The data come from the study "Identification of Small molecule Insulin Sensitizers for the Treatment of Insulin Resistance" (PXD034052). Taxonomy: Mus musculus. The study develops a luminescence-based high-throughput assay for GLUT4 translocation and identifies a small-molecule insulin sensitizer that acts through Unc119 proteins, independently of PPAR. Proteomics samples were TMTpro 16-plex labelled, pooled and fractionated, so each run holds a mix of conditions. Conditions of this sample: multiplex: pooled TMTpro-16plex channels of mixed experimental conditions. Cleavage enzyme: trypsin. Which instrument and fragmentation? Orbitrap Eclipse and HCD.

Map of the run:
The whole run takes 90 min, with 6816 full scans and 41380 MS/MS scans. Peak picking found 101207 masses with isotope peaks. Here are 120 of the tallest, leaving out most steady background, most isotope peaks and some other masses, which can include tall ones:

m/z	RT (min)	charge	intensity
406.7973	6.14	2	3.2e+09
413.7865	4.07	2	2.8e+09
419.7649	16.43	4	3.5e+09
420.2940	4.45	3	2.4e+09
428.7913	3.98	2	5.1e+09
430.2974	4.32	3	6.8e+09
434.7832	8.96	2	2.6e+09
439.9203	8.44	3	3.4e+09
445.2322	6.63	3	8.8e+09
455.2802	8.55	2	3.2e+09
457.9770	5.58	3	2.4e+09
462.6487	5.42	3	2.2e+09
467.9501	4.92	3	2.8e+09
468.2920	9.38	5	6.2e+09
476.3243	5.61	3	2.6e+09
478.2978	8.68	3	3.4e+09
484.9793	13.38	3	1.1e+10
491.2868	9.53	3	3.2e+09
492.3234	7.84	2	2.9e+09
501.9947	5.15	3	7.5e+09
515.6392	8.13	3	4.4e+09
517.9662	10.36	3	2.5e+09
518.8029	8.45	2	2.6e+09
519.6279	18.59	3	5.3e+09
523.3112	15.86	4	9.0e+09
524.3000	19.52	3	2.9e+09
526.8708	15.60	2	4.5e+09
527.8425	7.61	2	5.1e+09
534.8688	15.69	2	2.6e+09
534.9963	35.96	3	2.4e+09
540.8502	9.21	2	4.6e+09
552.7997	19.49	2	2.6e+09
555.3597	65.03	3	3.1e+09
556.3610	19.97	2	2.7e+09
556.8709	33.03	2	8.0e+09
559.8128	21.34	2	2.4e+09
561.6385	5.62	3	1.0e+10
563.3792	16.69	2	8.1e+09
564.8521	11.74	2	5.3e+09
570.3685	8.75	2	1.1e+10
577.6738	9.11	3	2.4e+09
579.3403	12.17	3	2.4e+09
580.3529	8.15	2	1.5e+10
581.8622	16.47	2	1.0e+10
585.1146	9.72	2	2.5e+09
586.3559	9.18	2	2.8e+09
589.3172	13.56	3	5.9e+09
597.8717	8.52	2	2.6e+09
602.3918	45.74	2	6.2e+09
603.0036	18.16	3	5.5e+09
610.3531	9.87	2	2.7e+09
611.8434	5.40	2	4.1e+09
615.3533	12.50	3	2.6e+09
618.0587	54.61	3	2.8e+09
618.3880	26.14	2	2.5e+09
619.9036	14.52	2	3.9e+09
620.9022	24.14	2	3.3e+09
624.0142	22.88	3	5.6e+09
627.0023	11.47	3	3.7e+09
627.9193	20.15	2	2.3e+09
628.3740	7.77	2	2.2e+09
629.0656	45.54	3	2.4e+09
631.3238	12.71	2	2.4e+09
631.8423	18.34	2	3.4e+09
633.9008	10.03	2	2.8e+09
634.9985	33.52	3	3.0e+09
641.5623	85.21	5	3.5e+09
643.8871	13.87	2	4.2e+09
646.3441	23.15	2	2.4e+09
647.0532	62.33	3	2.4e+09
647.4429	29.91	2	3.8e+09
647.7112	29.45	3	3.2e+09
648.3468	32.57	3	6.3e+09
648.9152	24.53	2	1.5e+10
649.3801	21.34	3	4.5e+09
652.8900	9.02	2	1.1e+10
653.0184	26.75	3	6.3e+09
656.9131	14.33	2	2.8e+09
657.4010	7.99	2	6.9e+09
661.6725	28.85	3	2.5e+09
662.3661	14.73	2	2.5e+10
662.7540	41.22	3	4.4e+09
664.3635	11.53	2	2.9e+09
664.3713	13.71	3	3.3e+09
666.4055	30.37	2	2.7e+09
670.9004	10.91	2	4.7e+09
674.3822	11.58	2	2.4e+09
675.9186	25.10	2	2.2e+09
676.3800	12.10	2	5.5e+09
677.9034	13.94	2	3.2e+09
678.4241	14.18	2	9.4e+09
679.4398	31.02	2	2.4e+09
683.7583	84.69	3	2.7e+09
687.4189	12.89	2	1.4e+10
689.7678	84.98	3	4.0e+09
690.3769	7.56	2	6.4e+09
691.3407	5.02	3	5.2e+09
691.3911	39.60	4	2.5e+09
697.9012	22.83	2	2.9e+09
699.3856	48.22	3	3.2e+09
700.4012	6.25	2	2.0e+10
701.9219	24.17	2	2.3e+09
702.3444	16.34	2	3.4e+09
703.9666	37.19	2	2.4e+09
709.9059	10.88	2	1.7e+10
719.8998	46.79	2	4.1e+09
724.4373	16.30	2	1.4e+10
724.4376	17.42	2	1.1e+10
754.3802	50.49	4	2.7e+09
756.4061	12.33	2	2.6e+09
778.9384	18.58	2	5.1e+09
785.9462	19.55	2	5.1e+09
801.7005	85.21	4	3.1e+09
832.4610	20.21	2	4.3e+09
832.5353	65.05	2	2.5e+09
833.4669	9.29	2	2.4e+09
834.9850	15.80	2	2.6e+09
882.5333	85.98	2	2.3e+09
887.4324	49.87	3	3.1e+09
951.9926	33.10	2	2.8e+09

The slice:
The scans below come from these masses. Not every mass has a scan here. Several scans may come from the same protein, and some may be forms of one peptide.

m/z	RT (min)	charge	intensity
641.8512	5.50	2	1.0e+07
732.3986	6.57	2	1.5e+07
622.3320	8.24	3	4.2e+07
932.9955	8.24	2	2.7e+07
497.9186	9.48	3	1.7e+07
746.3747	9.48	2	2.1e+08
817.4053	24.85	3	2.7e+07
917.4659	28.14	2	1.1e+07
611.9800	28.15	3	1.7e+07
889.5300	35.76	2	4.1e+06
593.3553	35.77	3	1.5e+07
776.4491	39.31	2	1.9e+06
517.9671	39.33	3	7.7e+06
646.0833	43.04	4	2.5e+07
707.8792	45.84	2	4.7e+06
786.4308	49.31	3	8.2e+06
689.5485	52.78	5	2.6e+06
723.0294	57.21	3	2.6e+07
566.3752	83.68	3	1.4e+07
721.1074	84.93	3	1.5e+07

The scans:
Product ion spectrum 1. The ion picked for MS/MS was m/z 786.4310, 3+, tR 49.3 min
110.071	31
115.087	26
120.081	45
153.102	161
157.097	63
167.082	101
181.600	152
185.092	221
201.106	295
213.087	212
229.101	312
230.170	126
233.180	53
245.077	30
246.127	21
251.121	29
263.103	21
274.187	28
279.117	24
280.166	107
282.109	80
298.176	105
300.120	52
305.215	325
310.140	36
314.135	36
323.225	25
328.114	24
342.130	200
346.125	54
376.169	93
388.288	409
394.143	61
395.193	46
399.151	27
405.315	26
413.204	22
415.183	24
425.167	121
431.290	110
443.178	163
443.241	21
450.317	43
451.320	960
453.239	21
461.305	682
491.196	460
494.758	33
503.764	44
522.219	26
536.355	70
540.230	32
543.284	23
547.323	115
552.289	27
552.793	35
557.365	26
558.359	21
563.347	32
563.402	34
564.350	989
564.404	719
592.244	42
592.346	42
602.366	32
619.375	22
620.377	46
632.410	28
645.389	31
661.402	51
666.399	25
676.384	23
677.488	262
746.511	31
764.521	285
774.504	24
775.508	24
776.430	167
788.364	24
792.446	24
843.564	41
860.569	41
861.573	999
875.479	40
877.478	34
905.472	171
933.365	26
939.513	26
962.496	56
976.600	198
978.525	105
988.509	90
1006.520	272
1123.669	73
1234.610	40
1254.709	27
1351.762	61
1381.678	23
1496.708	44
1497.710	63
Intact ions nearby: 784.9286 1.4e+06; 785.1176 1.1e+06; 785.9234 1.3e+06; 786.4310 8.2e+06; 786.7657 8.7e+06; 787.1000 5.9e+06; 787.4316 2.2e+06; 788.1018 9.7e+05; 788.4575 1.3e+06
Shortlist:
#1 MK[TMTpro]PDETPMFDPSLLK[TMTpro]	99%
From: Glucosamine 6-phosphate N-acetyltransferase (Gnpnat1, Q9JK38)
Ions assigned: 451.320: y1, 564.404: y2, 677.488: y3, 764.521: y4, 861.573: y5, 431.290: y5^2, 976.600: y6, 1123.669: y7, 1254.709: y8, 1351.762: y9, 676.384: y9^2, 564.350: b2, 661.402: b3, 776.430: b4, 905.472: b5, 453.239: b5^2, 1006.520: b6, 503.764: b6^2, 552.289: b7^2, 1234.610: b8, 1381.678: b9, 1496.708: b10, 746.511: y4-H2O, 843.564: y5-H2O, 547.323: b2-NH3, 988.509: b6-H2O, 494.758: b6-H2O^2, 543.284: b7-H2O^2, 536.355: a2, 877.478: a5, 978.525: a6, 157.097: int PS-CO, 167.082: int PS-H2O, 185.092: int PS, 201.106: int PM-CO, 213.087: int PD, 229.101: int PM, 245.077: int DE, 251.121: int MF-CO, 263.103: int FD, 279.117: int MF, 280.166: int PSL-H2O, 282.109: int DPS-H2O, 298.176: int PSL, 300.120: int DPS, 328.114: int DET-H2O, 342.130: int PDE, 346.125: int DET, 376.169: int PMF, 394.143: int MFD, 413.204: int DPSL, 443.178: int PDET, 491.196: int PMFD, 540.230: int PDETP, 645.389: int K[TMTpro]PD, 120.081: imm. F, 305.215: whole tag, 552.793: b7^2+i, 1497.710: b10+i

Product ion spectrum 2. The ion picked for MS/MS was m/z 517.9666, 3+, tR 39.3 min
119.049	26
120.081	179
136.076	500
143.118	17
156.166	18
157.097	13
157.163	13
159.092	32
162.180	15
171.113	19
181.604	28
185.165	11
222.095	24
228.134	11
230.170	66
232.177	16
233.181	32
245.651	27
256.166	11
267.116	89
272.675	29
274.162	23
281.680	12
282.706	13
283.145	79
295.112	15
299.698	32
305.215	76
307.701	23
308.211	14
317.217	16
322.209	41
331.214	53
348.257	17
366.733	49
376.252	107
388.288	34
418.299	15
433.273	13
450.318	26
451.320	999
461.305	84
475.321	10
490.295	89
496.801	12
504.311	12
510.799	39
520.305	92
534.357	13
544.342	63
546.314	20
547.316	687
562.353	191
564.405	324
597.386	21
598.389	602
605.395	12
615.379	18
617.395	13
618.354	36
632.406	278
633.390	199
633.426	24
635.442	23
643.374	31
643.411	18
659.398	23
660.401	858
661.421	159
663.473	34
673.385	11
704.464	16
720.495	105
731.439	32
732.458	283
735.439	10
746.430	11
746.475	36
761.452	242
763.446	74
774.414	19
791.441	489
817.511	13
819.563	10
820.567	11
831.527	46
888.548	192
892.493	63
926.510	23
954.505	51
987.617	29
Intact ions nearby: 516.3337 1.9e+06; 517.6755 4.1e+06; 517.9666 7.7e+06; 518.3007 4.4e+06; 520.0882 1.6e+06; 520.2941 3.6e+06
Shortlist:
#1 [TMTpro]-ANGLMYFK[TMTpro]	99%
From: Frizzled-7 (Fzd7, Q61090)
Ions assigned: 451.320: y1, 598.389: y2, 299.698: y2^2, 761.452: y3, 892.493: y4, 376.252: b1, 490.295: b2, 547.316: b3, 660.401: b4, 791.441: b5, 954.505: b6, 643.374: b4-NH3, 774.414: b5-NH3, 348.257: a1, 632.406: a4, 763.446: a5, 926.510: a6, 143.118: int GL-CO, 171.113: int GL, 267.116: int MY-CO, 295.112: int MY, 120.081: imm. F, 136.076: imm. Y, 305.215: whole tag

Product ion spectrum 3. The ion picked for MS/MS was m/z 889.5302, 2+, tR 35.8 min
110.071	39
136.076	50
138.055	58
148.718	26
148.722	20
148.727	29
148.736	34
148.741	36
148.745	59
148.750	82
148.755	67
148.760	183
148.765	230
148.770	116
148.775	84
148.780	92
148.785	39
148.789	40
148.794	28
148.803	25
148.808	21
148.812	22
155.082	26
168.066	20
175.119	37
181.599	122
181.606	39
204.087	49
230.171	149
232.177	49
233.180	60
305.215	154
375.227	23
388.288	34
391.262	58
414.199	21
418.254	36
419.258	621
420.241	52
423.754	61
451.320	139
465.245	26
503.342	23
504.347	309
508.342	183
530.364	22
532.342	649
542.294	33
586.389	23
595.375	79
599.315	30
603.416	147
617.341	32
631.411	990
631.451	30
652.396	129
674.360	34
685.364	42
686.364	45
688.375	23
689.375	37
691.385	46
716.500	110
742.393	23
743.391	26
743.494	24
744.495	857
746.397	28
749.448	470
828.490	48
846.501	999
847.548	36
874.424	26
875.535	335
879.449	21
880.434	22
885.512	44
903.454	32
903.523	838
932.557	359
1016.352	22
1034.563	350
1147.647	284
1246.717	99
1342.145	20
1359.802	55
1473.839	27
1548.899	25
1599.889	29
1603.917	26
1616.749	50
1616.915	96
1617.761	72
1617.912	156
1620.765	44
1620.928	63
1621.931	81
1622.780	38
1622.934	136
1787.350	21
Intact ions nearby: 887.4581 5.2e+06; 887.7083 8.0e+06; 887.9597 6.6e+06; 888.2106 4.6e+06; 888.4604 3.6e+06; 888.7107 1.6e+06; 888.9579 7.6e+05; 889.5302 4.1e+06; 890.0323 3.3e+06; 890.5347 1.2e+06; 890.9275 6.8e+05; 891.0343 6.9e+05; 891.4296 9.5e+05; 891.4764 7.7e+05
Shortlist:
#1 [TMTpro]-NIVLMGPPGSGK[TMTpro]	99%
From: Threonine synthase-like 1 (Thnsl1, Q8BH55)
Ions assigned: 451.320: y1, 508.342: y2, 595.375: y3, 652.396: y4, 749.448: y5, 846.501: y6, 423.754: y6^2, 903.523: y7, 1034.563: y8, 1147.647: y9, 1246.717: y10, 1359.802: y11, 419.258: b1, 532.342: b2, 631.411: b3, 744.495: b4, 875.535: b5, 932.557: b6, 828.490: y6-H2O, 885.512: y7-H2O, 391.262: a1, 504.347: a2, 603.416: a3, 716.500: a4, 155.082: int GP, 305.215: whole tag

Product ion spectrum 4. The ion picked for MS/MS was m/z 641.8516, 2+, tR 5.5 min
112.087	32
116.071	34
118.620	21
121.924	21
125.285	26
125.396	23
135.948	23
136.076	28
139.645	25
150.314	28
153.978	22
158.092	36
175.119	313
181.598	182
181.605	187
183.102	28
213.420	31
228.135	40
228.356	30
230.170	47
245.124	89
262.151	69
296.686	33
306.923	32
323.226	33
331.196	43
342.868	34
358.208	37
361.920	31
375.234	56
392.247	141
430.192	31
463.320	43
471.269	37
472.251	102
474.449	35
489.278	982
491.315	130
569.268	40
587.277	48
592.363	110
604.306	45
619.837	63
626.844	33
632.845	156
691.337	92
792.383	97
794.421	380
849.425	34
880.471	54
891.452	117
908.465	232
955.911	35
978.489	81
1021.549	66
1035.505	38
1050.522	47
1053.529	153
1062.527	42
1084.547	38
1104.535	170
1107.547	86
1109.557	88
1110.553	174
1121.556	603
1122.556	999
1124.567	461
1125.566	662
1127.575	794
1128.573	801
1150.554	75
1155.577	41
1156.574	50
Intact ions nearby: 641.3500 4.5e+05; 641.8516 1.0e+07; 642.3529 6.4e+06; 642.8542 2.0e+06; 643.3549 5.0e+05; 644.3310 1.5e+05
Shortlist:
#1 [TMTpro]-SVTSDNLSR	99%
From: Microtubule-associated protein RP/EB family member 1 (Mapre1, Q61166)
Ions assigned: 175.119: y1, 262.151: y2, 375.234: y3, 489.278: y4, 604.306: y5, 691.337: y6, 792.383: y7, 891.452: y8, 392.247: b1, 491.315: b2, 592.363: b3, 794.421: b5, 908.465: b6, 1021.549: b7, 158.092: y1-NH3, 245.124: y2-NH3, 358.208: y3-NH3, 471.269: y4-H2O, 472.251: y4-NH3, 587.277: y5-NH3, 463.320: a2, 880.471: a6, 632.845: precursor-H2O^2, 430.192: int SDNL, 112.087: imm. R-NH3

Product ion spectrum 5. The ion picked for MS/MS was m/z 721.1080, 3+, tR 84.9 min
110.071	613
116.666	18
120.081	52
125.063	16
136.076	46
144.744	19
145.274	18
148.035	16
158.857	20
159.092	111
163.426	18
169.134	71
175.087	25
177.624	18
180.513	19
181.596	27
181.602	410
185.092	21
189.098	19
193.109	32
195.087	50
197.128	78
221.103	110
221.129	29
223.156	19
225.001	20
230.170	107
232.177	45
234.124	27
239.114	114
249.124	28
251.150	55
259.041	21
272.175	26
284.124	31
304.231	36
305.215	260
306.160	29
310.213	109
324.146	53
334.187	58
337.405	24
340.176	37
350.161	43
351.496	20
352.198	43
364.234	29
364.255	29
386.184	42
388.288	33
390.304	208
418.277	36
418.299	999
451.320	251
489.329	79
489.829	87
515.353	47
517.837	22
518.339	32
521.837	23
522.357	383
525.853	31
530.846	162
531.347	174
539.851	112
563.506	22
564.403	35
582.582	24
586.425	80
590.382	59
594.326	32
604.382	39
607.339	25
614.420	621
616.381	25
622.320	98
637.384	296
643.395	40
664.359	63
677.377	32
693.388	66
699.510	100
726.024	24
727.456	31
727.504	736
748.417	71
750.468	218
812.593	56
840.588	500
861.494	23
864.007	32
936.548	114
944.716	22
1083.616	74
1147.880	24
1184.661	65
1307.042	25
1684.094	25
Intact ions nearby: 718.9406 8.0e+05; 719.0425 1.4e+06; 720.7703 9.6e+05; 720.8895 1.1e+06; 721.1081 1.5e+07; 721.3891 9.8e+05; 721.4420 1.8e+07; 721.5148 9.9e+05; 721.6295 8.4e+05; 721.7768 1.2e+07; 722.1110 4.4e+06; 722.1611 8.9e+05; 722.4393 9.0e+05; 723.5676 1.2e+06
Shortlist:
#1 [TMTpro]-LPVLIHTFWIDAK[TMTpro]	99%
From: Metaxin-1 (Mtx1, P47802)
Ions assigned: 451.320: y1, 522.357: y2, 637.384: y3, 750.468: y4, 936.548: y5, 1083.616: y6, 1184.661: y7, 418.299: b1, 515.353: b2, 614.420: b3, 727.504: b4, 840.588: b5, 489.329: b6^2, 539.851: b7^2, 530.846: b7-H2O^2, 604.382: b8-H2O^2, 390.304: a1, 586.425: a3, 699.510: a4, 812.593: a5, 169.134: int PV-CO, 197.128: int PV, 221.103: int HT-H2O, 221.129: int TF-CO, 223.156: int IH-CO, 239.114: int HT, 249.124: int TF, 251.150: int IH, 310.213: int PVL, 334.187: int IHT-H2O, 352.198: int IHT, 364.234: int LIH, 386.184: int HTF, 110.071: imm. H, 120.081: imm. F, 159.092: imm. W, 305.215: whole tag, 489.829: b6^2+i, 531.347: b7-H2O^2+i

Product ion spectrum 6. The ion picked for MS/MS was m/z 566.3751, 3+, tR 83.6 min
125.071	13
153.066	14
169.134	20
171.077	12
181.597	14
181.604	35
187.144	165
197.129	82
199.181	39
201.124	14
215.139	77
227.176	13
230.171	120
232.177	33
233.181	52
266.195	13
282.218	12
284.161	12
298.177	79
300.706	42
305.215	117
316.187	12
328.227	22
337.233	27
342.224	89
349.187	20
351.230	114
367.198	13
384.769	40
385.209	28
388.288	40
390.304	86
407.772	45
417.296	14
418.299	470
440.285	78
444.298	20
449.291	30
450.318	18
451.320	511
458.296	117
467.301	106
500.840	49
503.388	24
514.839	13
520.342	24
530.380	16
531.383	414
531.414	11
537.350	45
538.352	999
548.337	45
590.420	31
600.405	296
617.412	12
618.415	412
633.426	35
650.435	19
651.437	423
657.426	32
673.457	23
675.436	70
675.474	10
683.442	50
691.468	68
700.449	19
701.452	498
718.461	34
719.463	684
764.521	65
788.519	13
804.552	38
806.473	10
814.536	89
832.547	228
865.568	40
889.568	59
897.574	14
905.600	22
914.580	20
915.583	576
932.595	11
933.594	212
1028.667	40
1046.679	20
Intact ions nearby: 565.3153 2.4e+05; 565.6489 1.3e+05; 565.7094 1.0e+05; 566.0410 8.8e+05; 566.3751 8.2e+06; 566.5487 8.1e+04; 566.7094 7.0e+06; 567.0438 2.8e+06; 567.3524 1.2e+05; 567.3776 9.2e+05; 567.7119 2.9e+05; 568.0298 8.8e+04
Shortlist:
#1 [TMTpro]-LLSTLTLLSK[TMTpro]	99%
From: Glucosamine 6-phosphate N-acetyltransferase (Gnpnat1, Q9JK38)
Ions assigned: 451.320: y1, 538.352: y2, 651.437: y3, 764.521: y4, 865.568: y5, 418.299: b1, 531.383: b2, 618.415: b3, 719.463: b4, 832.547: b5, 933.594: b6, 1046.679: b7, 520.342: y2-H2O, 633.426: y3-H2O, 600.405: b3-H2O, 701.452: b4-H2O, 814.536: b5-H2O, 915.583: b6-H2O, 1028.667: b7-H2O, 390.304: a1, 503.388: a2, 590.420: a3, 691.468: a4, 804.552: a5, 905.600: a6, 187.144: int TL-CO, 197.129: int TL-H2O, 199.181: int LL-CO, 201.124: int LS, 215.139: int TL, 227.176: int LL, 298.177: int TLT-H2O, 316.187: int TLT, 305.215: whole tag

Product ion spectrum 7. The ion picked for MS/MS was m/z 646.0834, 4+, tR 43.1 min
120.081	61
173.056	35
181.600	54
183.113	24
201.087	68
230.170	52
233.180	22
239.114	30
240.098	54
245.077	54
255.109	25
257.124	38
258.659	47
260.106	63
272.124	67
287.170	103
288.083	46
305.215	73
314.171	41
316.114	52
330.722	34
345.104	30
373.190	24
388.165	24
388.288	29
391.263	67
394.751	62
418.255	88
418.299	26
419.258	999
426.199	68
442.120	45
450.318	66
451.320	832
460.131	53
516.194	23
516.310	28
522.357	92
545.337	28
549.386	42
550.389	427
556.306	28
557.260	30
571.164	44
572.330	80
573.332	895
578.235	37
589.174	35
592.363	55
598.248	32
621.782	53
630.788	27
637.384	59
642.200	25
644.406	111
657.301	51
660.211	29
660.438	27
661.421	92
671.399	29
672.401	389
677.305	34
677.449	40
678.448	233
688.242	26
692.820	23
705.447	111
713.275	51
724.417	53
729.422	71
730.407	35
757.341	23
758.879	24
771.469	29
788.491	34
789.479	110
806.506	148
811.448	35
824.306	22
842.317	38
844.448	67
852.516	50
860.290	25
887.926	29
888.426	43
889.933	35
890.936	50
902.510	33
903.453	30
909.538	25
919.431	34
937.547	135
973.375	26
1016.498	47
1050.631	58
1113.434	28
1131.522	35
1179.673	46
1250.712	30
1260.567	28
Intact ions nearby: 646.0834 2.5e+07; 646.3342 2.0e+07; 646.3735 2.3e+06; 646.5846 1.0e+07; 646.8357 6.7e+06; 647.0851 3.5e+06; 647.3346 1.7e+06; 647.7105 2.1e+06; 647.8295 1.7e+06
Shortlist:
#1 [TMTpro]-NPGVGN[Deamidated]GDDEAAELMQQVK[TMTpro]	98%
From: Microtubule-associated protein RP/EB family member 1 (Mapre1, Q61166)
Ions assigned: 451.320: y1, 550.389: y2, 678.448: y3, 806.506: y4, 937.547: y5, 1050.631: y6, 1179.673: y7, 1250.712: y8, 419.258: b1, 516.310: b2, 573.332: b3, 672.401: b4, 729.422: b5, 844.448: b6, 1016.498: b8, 1131.522: b9, 1260.567: b10, 660.438: y3-H2O, 661.421: y3-NH3, 788.491: y4-H2O, 789.479: y4-NH3, 556.306: b3-NH3, 391.263: a1, 545.337: a3, 644.406: a4, 173.056: int GN[Deamidated], 201.087: int EA, 245.077: int DE, 257.124: int QQ, 260.106: int MQ, 272.124: int VGN[Deamidated], 288.083: int N[Deamidated]GD, 314.171: int AEL, 316.114: int DEA, 345.104: int GN[Deamidated]GD, 373.190: int LMQ, 388.165: int MQQ, 426.199: int PGVGN[Deamidated], 305.215: whole tag

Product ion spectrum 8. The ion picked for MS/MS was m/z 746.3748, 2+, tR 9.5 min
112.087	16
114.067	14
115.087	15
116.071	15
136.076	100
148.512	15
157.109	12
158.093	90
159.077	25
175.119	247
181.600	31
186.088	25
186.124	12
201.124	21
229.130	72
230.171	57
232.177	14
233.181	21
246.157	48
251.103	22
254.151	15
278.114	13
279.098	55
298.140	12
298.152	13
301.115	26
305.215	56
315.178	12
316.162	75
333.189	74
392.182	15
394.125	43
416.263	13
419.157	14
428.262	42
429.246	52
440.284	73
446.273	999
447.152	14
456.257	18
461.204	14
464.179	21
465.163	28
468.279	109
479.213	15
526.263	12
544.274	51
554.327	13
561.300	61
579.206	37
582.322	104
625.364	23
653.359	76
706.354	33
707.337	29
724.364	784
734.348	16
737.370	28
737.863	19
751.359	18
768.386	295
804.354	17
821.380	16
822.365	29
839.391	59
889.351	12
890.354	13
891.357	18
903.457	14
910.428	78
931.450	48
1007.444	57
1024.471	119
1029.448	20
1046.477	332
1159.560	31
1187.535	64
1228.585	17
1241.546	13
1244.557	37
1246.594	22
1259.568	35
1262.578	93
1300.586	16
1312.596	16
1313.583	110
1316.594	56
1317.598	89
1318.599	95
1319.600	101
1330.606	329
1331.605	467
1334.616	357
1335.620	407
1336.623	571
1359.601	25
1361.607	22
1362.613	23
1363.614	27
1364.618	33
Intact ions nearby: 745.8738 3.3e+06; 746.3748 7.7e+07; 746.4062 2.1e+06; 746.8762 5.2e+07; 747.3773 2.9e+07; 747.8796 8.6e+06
Shortlist:
#1 [TMTpro]-YNADYDLSAR	99%
From: Metaxin-1 (Mtx1, P47802)
Ions assigned: 175.119: y1, 246.157: y2, 333.189: y3, 446.273: y4, 561.300: y5, 724.364: y6, 839.391: y7, 910.428: y8, 1024.471: y9, 468.279: b1, 582.322: b2, 653.359: b3, 768.386: b4, 931.450: b5, 1046.477: b6, 1159.560: b7, 1246.594: b8, 157.109: y1-H2O, 158.093: y1-NH3, 229.130: y2-NH3, 315.178: y3-H2O, 316.162: y3-NH3, 428.262: y4-H2O, 429.246: y4-NH3, 544.274: y5-NH3, 706.354: y6-H2O, 707.337: y6-NH3, 821.380: y7-H2O, 822.365: y7-NH3, 1007.444: y9-NH3, 751.359: b4-NH3, 1029.448: b6-NH3, 1228.585: b8-H2O, 440.284: a1, 554.327: a2, 625.364: a3, 903.457: a5, 737.370: precursor-H2O^2, 737.863: precursor-NH3^2, 159.077: int SA, 186.088: int NA, 201.124: int LS, 251.103: int DY-CO, 279.098: int DY, 301.115: int NAD, 392.182: int YDL, 394.125: int DYD, 464.179: int NADY, 465.163: int ADYD, 479.213: int YDLS, 112.087: imm. R-NH3, 136.076: imm. Y, 305.215: whole tag

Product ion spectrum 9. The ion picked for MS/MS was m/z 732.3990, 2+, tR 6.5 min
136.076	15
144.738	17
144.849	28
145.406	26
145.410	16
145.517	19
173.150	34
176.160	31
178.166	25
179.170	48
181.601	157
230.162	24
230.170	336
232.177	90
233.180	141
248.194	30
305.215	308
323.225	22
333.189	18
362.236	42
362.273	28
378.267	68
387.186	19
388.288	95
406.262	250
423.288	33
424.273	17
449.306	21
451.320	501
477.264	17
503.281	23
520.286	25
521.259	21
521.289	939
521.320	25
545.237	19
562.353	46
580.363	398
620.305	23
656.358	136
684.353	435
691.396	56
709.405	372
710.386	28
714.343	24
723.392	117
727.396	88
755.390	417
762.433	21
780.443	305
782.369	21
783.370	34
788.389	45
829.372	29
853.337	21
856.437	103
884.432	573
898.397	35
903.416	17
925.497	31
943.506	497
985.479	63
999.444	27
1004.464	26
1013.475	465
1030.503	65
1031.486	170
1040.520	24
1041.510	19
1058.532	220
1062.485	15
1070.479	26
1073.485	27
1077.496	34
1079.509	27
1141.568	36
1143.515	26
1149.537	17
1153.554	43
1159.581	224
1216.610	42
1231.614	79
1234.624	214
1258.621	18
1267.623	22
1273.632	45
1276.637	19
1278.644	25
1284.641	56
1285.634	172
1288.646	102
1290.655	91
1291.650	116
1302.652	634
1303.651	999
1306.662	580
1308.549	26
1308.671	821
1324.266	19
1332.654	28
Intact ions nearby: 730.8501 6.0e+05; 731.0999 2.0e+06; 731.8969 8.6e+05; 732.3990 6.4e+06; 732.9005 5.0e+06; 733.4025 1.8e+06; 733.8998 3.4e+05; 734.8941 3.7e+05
Shortlist:
#1 [TMTpro]-TDYAEEK[TMTpro]	99%
From: Huntingtin-interacting protein K (Hypk, Q9CR41)
Ions assigned: 451.320: y1, 580.363: y2, 709.405: y3, 780.443: y4, 943.506: y5, 1058.532: y6, 406.262: b1, 521.289: b2, 684.353: b3, 755.390: b4, 884.432: b5, 1013.475: b6, 562.353: y2-H2O, 691.396: y3-H2O, 762.433: y4-H2O, 925.497: y5-H2O, 1040.520: y6-H2O, 1041.510: y6-NH3, 521.259: y6-NH3^2, 503.281: b2-H2O, 378.267: a1, 656.358: a3, 727.396: a4, 856.437: a5, 985.479: a6, 723.392: precursor-H2O^2, 136.076: imm. Y, 305.215: whole tag

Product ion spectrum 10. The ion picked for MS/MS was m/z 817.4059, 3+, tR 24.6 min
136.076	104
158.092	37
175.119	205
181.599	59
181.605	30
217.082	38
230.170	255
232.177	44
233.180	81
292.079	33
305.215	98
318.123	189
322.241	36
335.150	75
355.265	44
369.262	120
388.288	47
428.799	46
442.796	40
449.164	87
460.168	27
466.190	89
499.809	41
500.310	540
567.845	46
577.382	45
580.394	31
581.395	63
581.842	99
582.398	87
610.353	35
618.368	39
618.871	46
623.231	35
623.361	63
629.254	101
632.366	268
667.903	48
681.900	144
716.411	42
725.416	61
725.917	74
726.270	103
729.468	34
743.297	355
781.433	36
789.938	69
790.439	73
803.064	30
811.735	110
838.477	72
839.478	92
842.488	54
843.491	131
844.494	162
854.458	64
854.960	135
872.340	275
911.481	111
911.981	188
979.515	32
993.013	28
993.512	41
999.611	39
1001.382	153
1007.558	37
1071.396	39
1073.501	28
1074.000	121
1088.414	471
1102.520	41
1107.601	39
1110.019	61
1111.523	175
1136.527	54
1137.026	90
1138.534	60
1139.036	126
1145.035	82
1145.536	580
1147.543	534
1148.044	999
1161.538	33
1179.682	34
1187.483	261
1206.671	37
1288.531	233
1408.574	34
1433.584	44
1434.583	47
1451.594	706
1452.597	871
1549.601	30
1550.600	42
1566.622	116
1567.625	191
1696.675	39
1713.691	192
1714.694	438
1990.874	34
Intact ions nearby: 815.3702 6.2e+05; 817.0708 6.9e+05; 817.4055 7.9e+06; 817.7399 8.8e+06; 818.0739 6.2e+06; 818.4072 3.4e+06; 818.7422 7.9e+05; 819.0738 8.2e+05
Shortlist:
#1 [TMTpro]-K[TMTpro]FDYTVSEENYMC[Carbamidomethyl]R	99%
From: Glucosamine 6-phosphate N-acetyltransferase (Gnpnat1, Q9JK38)
Ions assigned: 175.119: y1, 335.150: y2, 466.190: y3, 629.254: y4, 743.297: y5, 872.340: y6, 1001.382: y7, 1088.414: y8, 1187.483: y9, 1288.531: y10, 1451.594: y11, 1566.622: y12, 1713.691: y13, 369.262: b1^2, 442.796: b2^2, 999.611: b3, 500.310: b3^2, 581.842: b4^2, 632.366: b5^2, 681.900: b6^2, 725.416: b7^2, 789.938: b8^2, 854.458: b9^2, 911.481: b10^2, 993.013: b11^2, 158.092: y1-NH3, 318.123: y2-NH3, 449.164: y3-NH3, 726.270: y5-NH3, 1071.396: y8-NH3, 1433.584: y11-H2O, 1549.601: y12-NH3, 1696.675: y13-NH3, 623.361: b5-H2O^2, 716.411: b7-H2O^2, 811.735: precursor-NH3^3, 217.082: int SE, 292.079: int MC[Carbamidomethyl], 460.168: int SEEN, 136.076: imm. Y, 305.215: whole tag, 725.917: b7^2+i, 790.439: b8^2+i, 911.981: b10^2+i, 993.512: b11^2+i, 1434.583: y11-H2O+i, 1452.597: y11+i, 1550.600: y12-NH3+i, 1567.625: y12+i

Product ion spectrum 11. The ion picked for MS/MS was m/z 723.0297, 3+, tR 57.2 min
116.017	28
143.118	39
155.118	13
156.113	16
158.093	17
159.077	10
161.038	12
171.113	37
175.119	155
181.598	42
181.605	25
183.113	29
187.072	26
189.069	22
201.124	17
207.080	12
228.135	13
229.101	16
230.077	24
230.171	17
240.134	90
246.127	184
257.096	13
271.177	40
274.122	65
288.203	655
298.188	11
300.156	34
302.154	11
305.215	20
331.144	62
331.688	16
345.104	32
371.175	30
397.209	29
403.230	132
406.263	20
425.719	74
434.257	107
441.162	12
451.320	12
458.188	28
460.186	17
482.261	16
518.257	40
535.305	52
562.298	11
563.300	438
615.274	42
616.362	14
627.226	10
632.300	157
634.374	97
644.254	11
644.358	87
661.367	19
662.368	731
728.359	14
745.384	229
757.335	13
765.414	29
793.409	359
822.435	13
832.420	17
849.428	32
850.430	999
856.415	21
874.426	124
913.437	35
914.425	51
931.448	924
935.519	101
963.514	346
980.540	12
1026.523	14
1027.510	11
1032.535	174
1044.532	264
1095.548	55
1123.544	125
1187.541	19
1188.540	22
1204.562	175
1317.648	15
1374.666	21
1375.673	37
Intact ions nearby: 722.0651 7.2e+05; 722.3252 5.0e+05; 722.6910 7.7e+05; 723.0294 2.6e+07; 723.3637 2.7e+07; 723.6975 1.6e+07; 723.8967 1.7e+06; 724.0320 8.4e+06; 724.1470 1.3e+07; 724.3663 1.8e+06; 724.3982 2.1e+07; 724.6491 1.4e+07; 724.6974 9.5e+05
Shortlist:
#1 [TMTpro]-EEVMGLC[Carbamidomethyl]IGELNDDIR	99%
From: Lys-63-specific deubiquitinase BRCC36 (Brcc3, P46737)
Ions assigned: 175.119: y1, 288.203: y2, 403.230: y3, 518.257: y4, 632.300: y5, 745.384: y6, 874.426: y7, 931.448: y8, 1044.532: y9, 1204.562: y10, 1317.648: y11, 1374.666: y12, 434.257: b1, 563.300: b2, 662.368: b3, 793.409: b4, 850.430: b5, 963.514: b6, 1123.544: b7, 158.093: y1-NH3, 271.177: y2-NH3, 615.274: y5-NH3, 728.359: y6-NH3, 856.415: y7-H2O, 913.437: y8-H2O, 914.425: y8-NH3, 1026.523: y9-H2O, 1027.510: y9-NH3, 1187.541: y10-NH3, 644.358: b3-H2O, 832.420: b5-H2O, 406.263: a1, 535.305: a2, 634.374: a3, 765.414: a4, 822.435: a5, 935.519: a6, 1095.548: a7, 143.118: int GL-CO, 159.077: int GE-CO, 171.113: int GL, 187.072: int GE, 189.069: int MG, 228.135: int LN, 230.077: int ND, 246.127: int LC[Carbamidomethyl]-CO, 274.122: int LC[Carbamidomethyl], 300.156: int IGE, 302.154: int MGL, 331.144: int GLC[Carbamidomethyl], 345.104: int NDD, 458.188: int LNDD, 460.186: int C[Carbamidomethyl]IGE, 305.215: whole tag, 1188.540: y10-NH3+i

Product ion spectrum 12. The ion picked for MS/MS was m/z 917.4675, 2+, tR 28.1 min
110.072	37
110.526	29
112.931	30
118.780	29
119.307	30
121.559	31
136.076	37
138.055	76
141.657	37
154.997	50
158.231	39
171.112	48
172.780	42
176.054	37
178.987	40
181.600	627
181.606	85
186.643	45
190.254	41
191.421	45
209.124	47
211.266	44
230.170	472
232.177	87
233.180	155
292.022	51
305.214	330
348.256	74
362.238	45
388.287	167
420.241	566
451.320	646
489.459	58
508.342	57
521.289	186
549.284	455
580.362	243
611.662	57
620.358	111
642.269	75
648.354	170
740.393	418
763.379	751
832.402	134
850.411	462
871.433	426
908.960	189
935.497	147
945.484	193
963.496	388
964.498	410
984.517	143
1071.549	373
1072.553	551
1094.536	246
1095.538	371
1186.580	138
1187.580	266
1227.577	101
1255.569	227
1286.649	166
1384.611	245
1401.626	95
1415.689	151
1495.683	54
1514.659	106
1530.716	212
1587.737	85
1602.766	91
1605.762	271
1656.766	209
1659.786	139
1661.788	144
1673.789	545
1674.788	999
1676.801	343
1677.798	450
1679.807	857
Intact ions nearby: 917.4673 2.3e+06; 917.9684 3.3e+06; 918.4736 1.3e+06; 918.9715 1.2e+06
Shortlist:
#1 [TMTpro]-DEVDSLMC[Carbamidomethyl]EK[TMTpro]	99%
From: Serine/threonine-protein kinase N2 (Pkn2, Q8BWW9)
Ions assigned: 451.320: y1, 580.362: y2, 740.393: y3, 871.433: y4, 984.517: y5, 1071.549: y6, 1186.580: y7, 420.241: b1, 549.284: b2, 648.354: b3, 763.379: b4, 850.411: b5, 963.496: b6, 1094.536: b7, 832.402: b5-H2O, 945.484: b6-H2O, 521.289: a2, 620.358: a3, 935.497: a6, 305.214: whole tag, 964.498: b6+i

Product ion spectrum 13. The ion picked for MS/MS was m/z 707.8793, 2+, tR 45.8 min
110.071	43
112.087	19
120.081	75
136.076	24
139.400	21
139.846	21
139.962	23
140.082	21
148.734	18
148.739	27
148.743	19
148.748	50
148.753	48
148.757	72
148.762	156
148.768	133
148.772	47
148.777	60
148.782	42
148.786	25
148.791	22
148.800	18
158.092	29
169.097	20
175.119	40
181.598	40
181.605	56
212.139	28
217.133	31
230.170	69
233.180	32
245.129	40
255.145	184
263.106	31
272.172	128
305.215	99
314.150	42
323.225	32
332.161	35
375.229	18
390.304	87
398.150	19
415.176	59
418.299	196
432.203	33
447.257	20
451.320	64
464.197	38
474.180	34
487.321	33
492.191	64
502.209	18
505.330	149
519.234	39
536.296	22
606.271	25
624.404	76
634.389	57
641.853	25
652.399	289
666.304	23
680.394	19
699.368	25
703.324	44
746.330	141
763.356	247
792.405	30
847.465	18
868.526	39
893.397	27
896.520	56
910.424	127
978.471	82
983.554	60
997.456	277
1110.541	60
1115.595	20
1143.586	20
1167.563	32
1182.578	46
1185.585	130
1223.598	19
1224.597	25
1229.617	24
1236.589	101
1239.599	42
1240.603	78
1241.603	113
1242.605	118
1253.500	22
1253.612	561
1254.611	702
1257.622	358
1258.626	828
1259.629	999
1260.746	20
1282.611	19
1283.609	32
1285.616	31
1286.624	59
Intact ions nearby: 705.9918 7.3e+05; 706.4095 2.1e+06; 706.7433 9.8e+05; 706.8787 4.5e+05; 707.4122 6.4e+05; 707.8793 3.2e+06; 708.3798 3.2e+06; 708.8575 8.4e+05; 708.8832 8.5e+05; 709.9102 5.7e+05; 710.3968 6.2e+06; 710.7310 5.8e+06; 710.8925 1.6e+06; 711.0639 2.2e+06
Shortlist:
#1 [TMTpro]-LSFPFSC[Carbamidomethyl]PR	99%
From: Frizzled-7 (Fzd7, Q61090)
Ions assigned: 175.119: y1, 272.172: y2, 432.203: y3, 519.234: y4, 666.304: y5, 763.356: y6, 910.424: y7, 997.456: y8, 418.299: b1, 505.330: b2, 652.399: b3, 896.520: b5, 983.554: b6, 1143.586: b7, 158.092: y1-NH3, 255.145: y2-NH3, 415.176: y3-NH3, 502.209: y4-NH3, 746.330: y6-NH3, 893.397: y7-NH3, 487.321: b2-H2O, 634.389: b3-H2O, 390.304: a1, 624.404: a3, 868.526: a5, 1115.595: a7, 699.368: precursor-NH3^2, 314.150: int SFP-H2O, 332.161: int SFP, 492.191: int PFSC[Carbamidomethyl], 112.087: imm. R-NH3, 120.081: imm. F, 305.215: whole tag

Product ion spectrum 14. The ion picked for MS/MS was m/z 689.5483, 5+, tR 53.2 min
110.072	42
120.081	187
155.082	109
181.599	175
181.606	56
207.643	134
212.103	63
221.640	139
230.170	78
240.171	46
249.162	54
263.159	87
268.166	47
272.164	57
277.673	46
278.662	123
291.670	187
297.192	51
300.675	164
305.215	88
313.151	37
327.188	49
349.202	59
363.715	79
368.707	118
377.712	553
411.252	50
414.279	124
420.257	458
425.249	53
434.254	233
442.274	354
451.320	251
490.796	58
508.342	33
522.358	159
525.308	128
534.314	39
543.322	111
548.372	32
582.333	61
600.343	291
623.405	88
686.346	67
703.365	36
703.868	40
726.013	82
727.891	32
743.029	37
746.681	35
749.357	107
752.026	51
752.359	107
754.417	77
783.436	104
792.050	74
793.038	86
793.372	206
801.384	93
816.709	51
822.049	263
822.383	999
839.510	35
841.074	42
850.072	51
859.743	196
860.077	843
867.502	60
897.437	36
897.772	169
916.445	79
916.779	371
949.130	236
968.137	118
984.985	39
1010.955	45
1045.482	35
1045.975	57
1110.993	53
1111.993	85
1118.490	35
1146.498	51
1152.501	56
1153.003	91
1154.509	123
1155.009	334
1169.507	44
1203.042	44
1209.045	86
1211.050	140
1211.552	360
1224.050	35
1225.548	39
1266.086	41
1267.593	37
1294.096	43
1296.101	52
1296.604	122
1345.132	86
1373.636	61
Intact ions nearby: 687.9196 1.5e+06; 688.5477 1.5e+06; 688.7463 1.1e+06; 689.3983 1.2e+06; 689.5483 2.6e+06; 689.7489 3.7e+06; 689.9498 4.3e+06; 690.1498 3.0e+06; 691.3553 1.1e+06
Shortlist: no reliable match

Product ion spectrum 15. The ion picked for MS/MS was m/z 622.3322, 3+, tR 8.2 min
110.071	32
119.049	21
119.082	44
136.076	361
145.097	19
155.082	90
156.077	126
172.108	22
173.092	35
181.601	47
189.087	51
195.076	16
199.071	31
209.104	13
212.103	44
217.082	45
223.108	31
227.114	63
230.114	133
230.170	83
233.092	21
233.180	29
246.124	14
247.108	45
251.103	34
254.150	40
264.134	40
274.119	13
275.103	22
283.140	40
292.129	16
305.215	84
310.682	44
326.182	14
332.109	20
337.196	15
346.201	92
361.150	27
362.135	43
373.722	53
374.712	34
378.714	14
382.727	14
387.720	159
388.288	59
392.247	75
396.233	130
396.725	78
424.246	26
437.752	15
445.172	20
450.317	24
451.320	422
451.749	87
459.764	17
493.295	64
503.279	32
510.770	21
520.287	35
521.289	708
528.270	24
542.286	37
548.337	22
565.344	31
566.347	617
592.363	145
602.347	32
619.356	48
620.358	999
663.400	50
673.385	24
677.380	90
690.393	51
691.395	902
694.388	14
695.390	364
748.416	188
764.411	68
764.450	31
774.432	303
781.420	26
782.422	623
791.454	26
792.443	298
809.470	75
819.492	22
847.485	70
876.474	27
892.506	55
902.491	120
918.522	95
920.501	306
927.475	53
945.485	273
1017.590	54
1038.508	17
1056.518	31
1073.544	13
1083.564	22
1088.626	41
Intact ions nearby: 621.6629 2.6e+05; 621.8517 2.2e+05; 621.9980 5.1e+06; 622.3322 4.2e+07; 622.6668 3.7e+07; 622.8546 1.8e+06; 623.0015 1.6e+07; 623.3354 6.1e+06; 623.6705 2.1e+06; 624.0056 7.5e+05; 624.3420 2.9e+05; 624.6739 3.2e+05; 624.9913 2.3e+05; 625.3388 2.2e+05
Shortlist:
#1 [TMTpro]-SEVATQYSEDK[TMTpro]	99%
From: Peptidyl-prolyl cis-trans isomerase NIMA-interacting 4 (Pin4, Q9CWW6)
Ions assigned: 451.320: y1, 566.347: y2, 695.390: y3, 782.422: y4, 945.485: y5, 1073.544: y6, 392.247: b1, 521.289: b2, 620.358: b3, 691.395: b4, 792.443: b5, 920.501: b6, 1083.564: b7, 548.337: y2-H2O, 677.380: y3-H2O, 764.411: y4-H2O, 927.475: y5-H2O, 1056.518: y6-NH3, 528.270: y6-H2O^2, 503.279: b2-H2O, 602.347: b3-H2O, 673.385: b4-H2O, 774.432: b5-H2O, 902.491: b6-H2O, 493.295: a2, 592.363: a3, 663.400: a4, 764.450: a5, 892.506: a6, 145.097: int AT-CO, 155.082: int AT-H2O, 173.092: int AT, 189.087: int SE-CO, 199.071: int SE-H2O, 212.103: int TQ-H2O, 217.082: int SE, 223.108: int YS-CO, 230.114: int TQ, 233.092: int YS-H2O, 251.103: int YS, 264.134: int QY-CO, 292.129: int QY, 332.109: int SED, 136.076: imm. Y, 305.215: whole tag

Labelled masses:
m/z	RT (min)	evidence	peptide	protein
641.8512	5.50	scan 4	[TMTpro]-SVTSDNLSR	Mapre1
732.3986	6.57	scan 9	[TMTpro]-TDYAEEK[TMTpro]	Hypk
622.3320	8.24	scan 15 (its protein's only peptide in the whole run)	[TMTpro]-SEVATQYSEDK[TMTpro]	Pin4 (rests on one peptide)
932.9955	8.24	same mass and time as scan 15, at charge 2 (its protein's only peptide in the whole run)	[TMTpro]-SEVATQYSEDK[TMTpro]	Pin4 (rests on one peptide)
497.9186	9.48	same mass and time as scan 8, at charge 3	[TMTpro]-YNADYDLSAR	Mtx1
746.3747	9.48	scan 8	[TMTpro]-YNADYDLSAR	Mtx1
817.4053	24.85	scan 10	[TMTpro]-K[TMTpro]FDYTVSEENYMC[Carbamidomethyl]R	Gnpnat1
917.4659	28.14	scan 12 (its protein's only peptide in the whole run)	[TMTpro]-DEVDSLMC[Carbamidomethyl]EK[TMTpro]	Pkn2 (rests on one peptide)
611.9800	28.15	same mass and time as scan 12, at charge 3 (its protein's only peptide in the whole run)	[TMTpro]-DEVDSLMC[Carbamidomethyl]EK[TMTpro]	Pkn2 (rests on one peptide)
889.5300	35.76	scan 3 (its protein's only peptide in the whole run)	[TMTpro]-NIVLMGPPGSGK[TMTpro]	Thnsl1 (rests on one peptide)
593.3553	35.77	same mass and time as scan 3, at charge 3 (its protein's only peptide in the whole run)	[TMTpro]-NIVLMGPPGSGK[TMTpro]	Thnsl1 (rests on one peptide)
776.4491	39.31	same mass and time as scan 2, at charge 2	[TMTpro]-ANGLMYFK[TMTpro]	Fzd7
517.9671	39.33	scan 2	[TMTpro]-ANGLMYFK[TMTpro]	Fzd7
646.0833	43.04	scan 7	[TMTpro]-NPGVGN[Deamidated]GDDEAAELMQQVK[TMTpro]	Mapre1
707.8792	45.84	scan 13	[TMTpro]-LSFPFSC[Carbamidomethyl]PR	Fzd7
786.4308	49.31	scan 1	MK[TMTpro]PDETPMFDPSLLK[TMTpro]	Gnpnat1
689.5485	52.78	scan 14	not assigned	-
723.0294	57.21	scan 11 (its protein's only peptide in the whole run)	[TMTpro]-EEVMGLC[Carbamidomethyl]IGELNDDIR	Brcc3 (rests on one peptide)
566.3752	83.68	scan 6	[TMTpro]-LLSTLTLLSK[TMTpro]	Gnpnat1
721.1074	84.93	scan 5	[TMTpro]-LPVLIHTFWIDAK[TMTpro]	Mtx1

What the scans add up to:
- Scans 1, 6 and 10: 3 peptides of Glucosamine 6-phosphate N-acetyltransferase (Gnpnat1, Q9JK38). These scans cover residues 1-15, 137-146 and 167-180 of its 184 residues.
- Scans 2 and 13: 2 peptides of Frizzled-7 (Fzd7, Q61090). These scans cover residues 202-210 and 237-244 of its 572 residues.
- Scans 4 and 7: 2 peptides of Microtubule-associated protein RP/EB family member 1 (Mapre1, Q61166). These scans cover residues 9-17 and 183-201 of its 268 residues.
- Scans 5 and 8: 2 peptides of Metaxin-1 (Mtx1, P47802). These scans cover residues 79-88 and 105-117 of its 317 residues.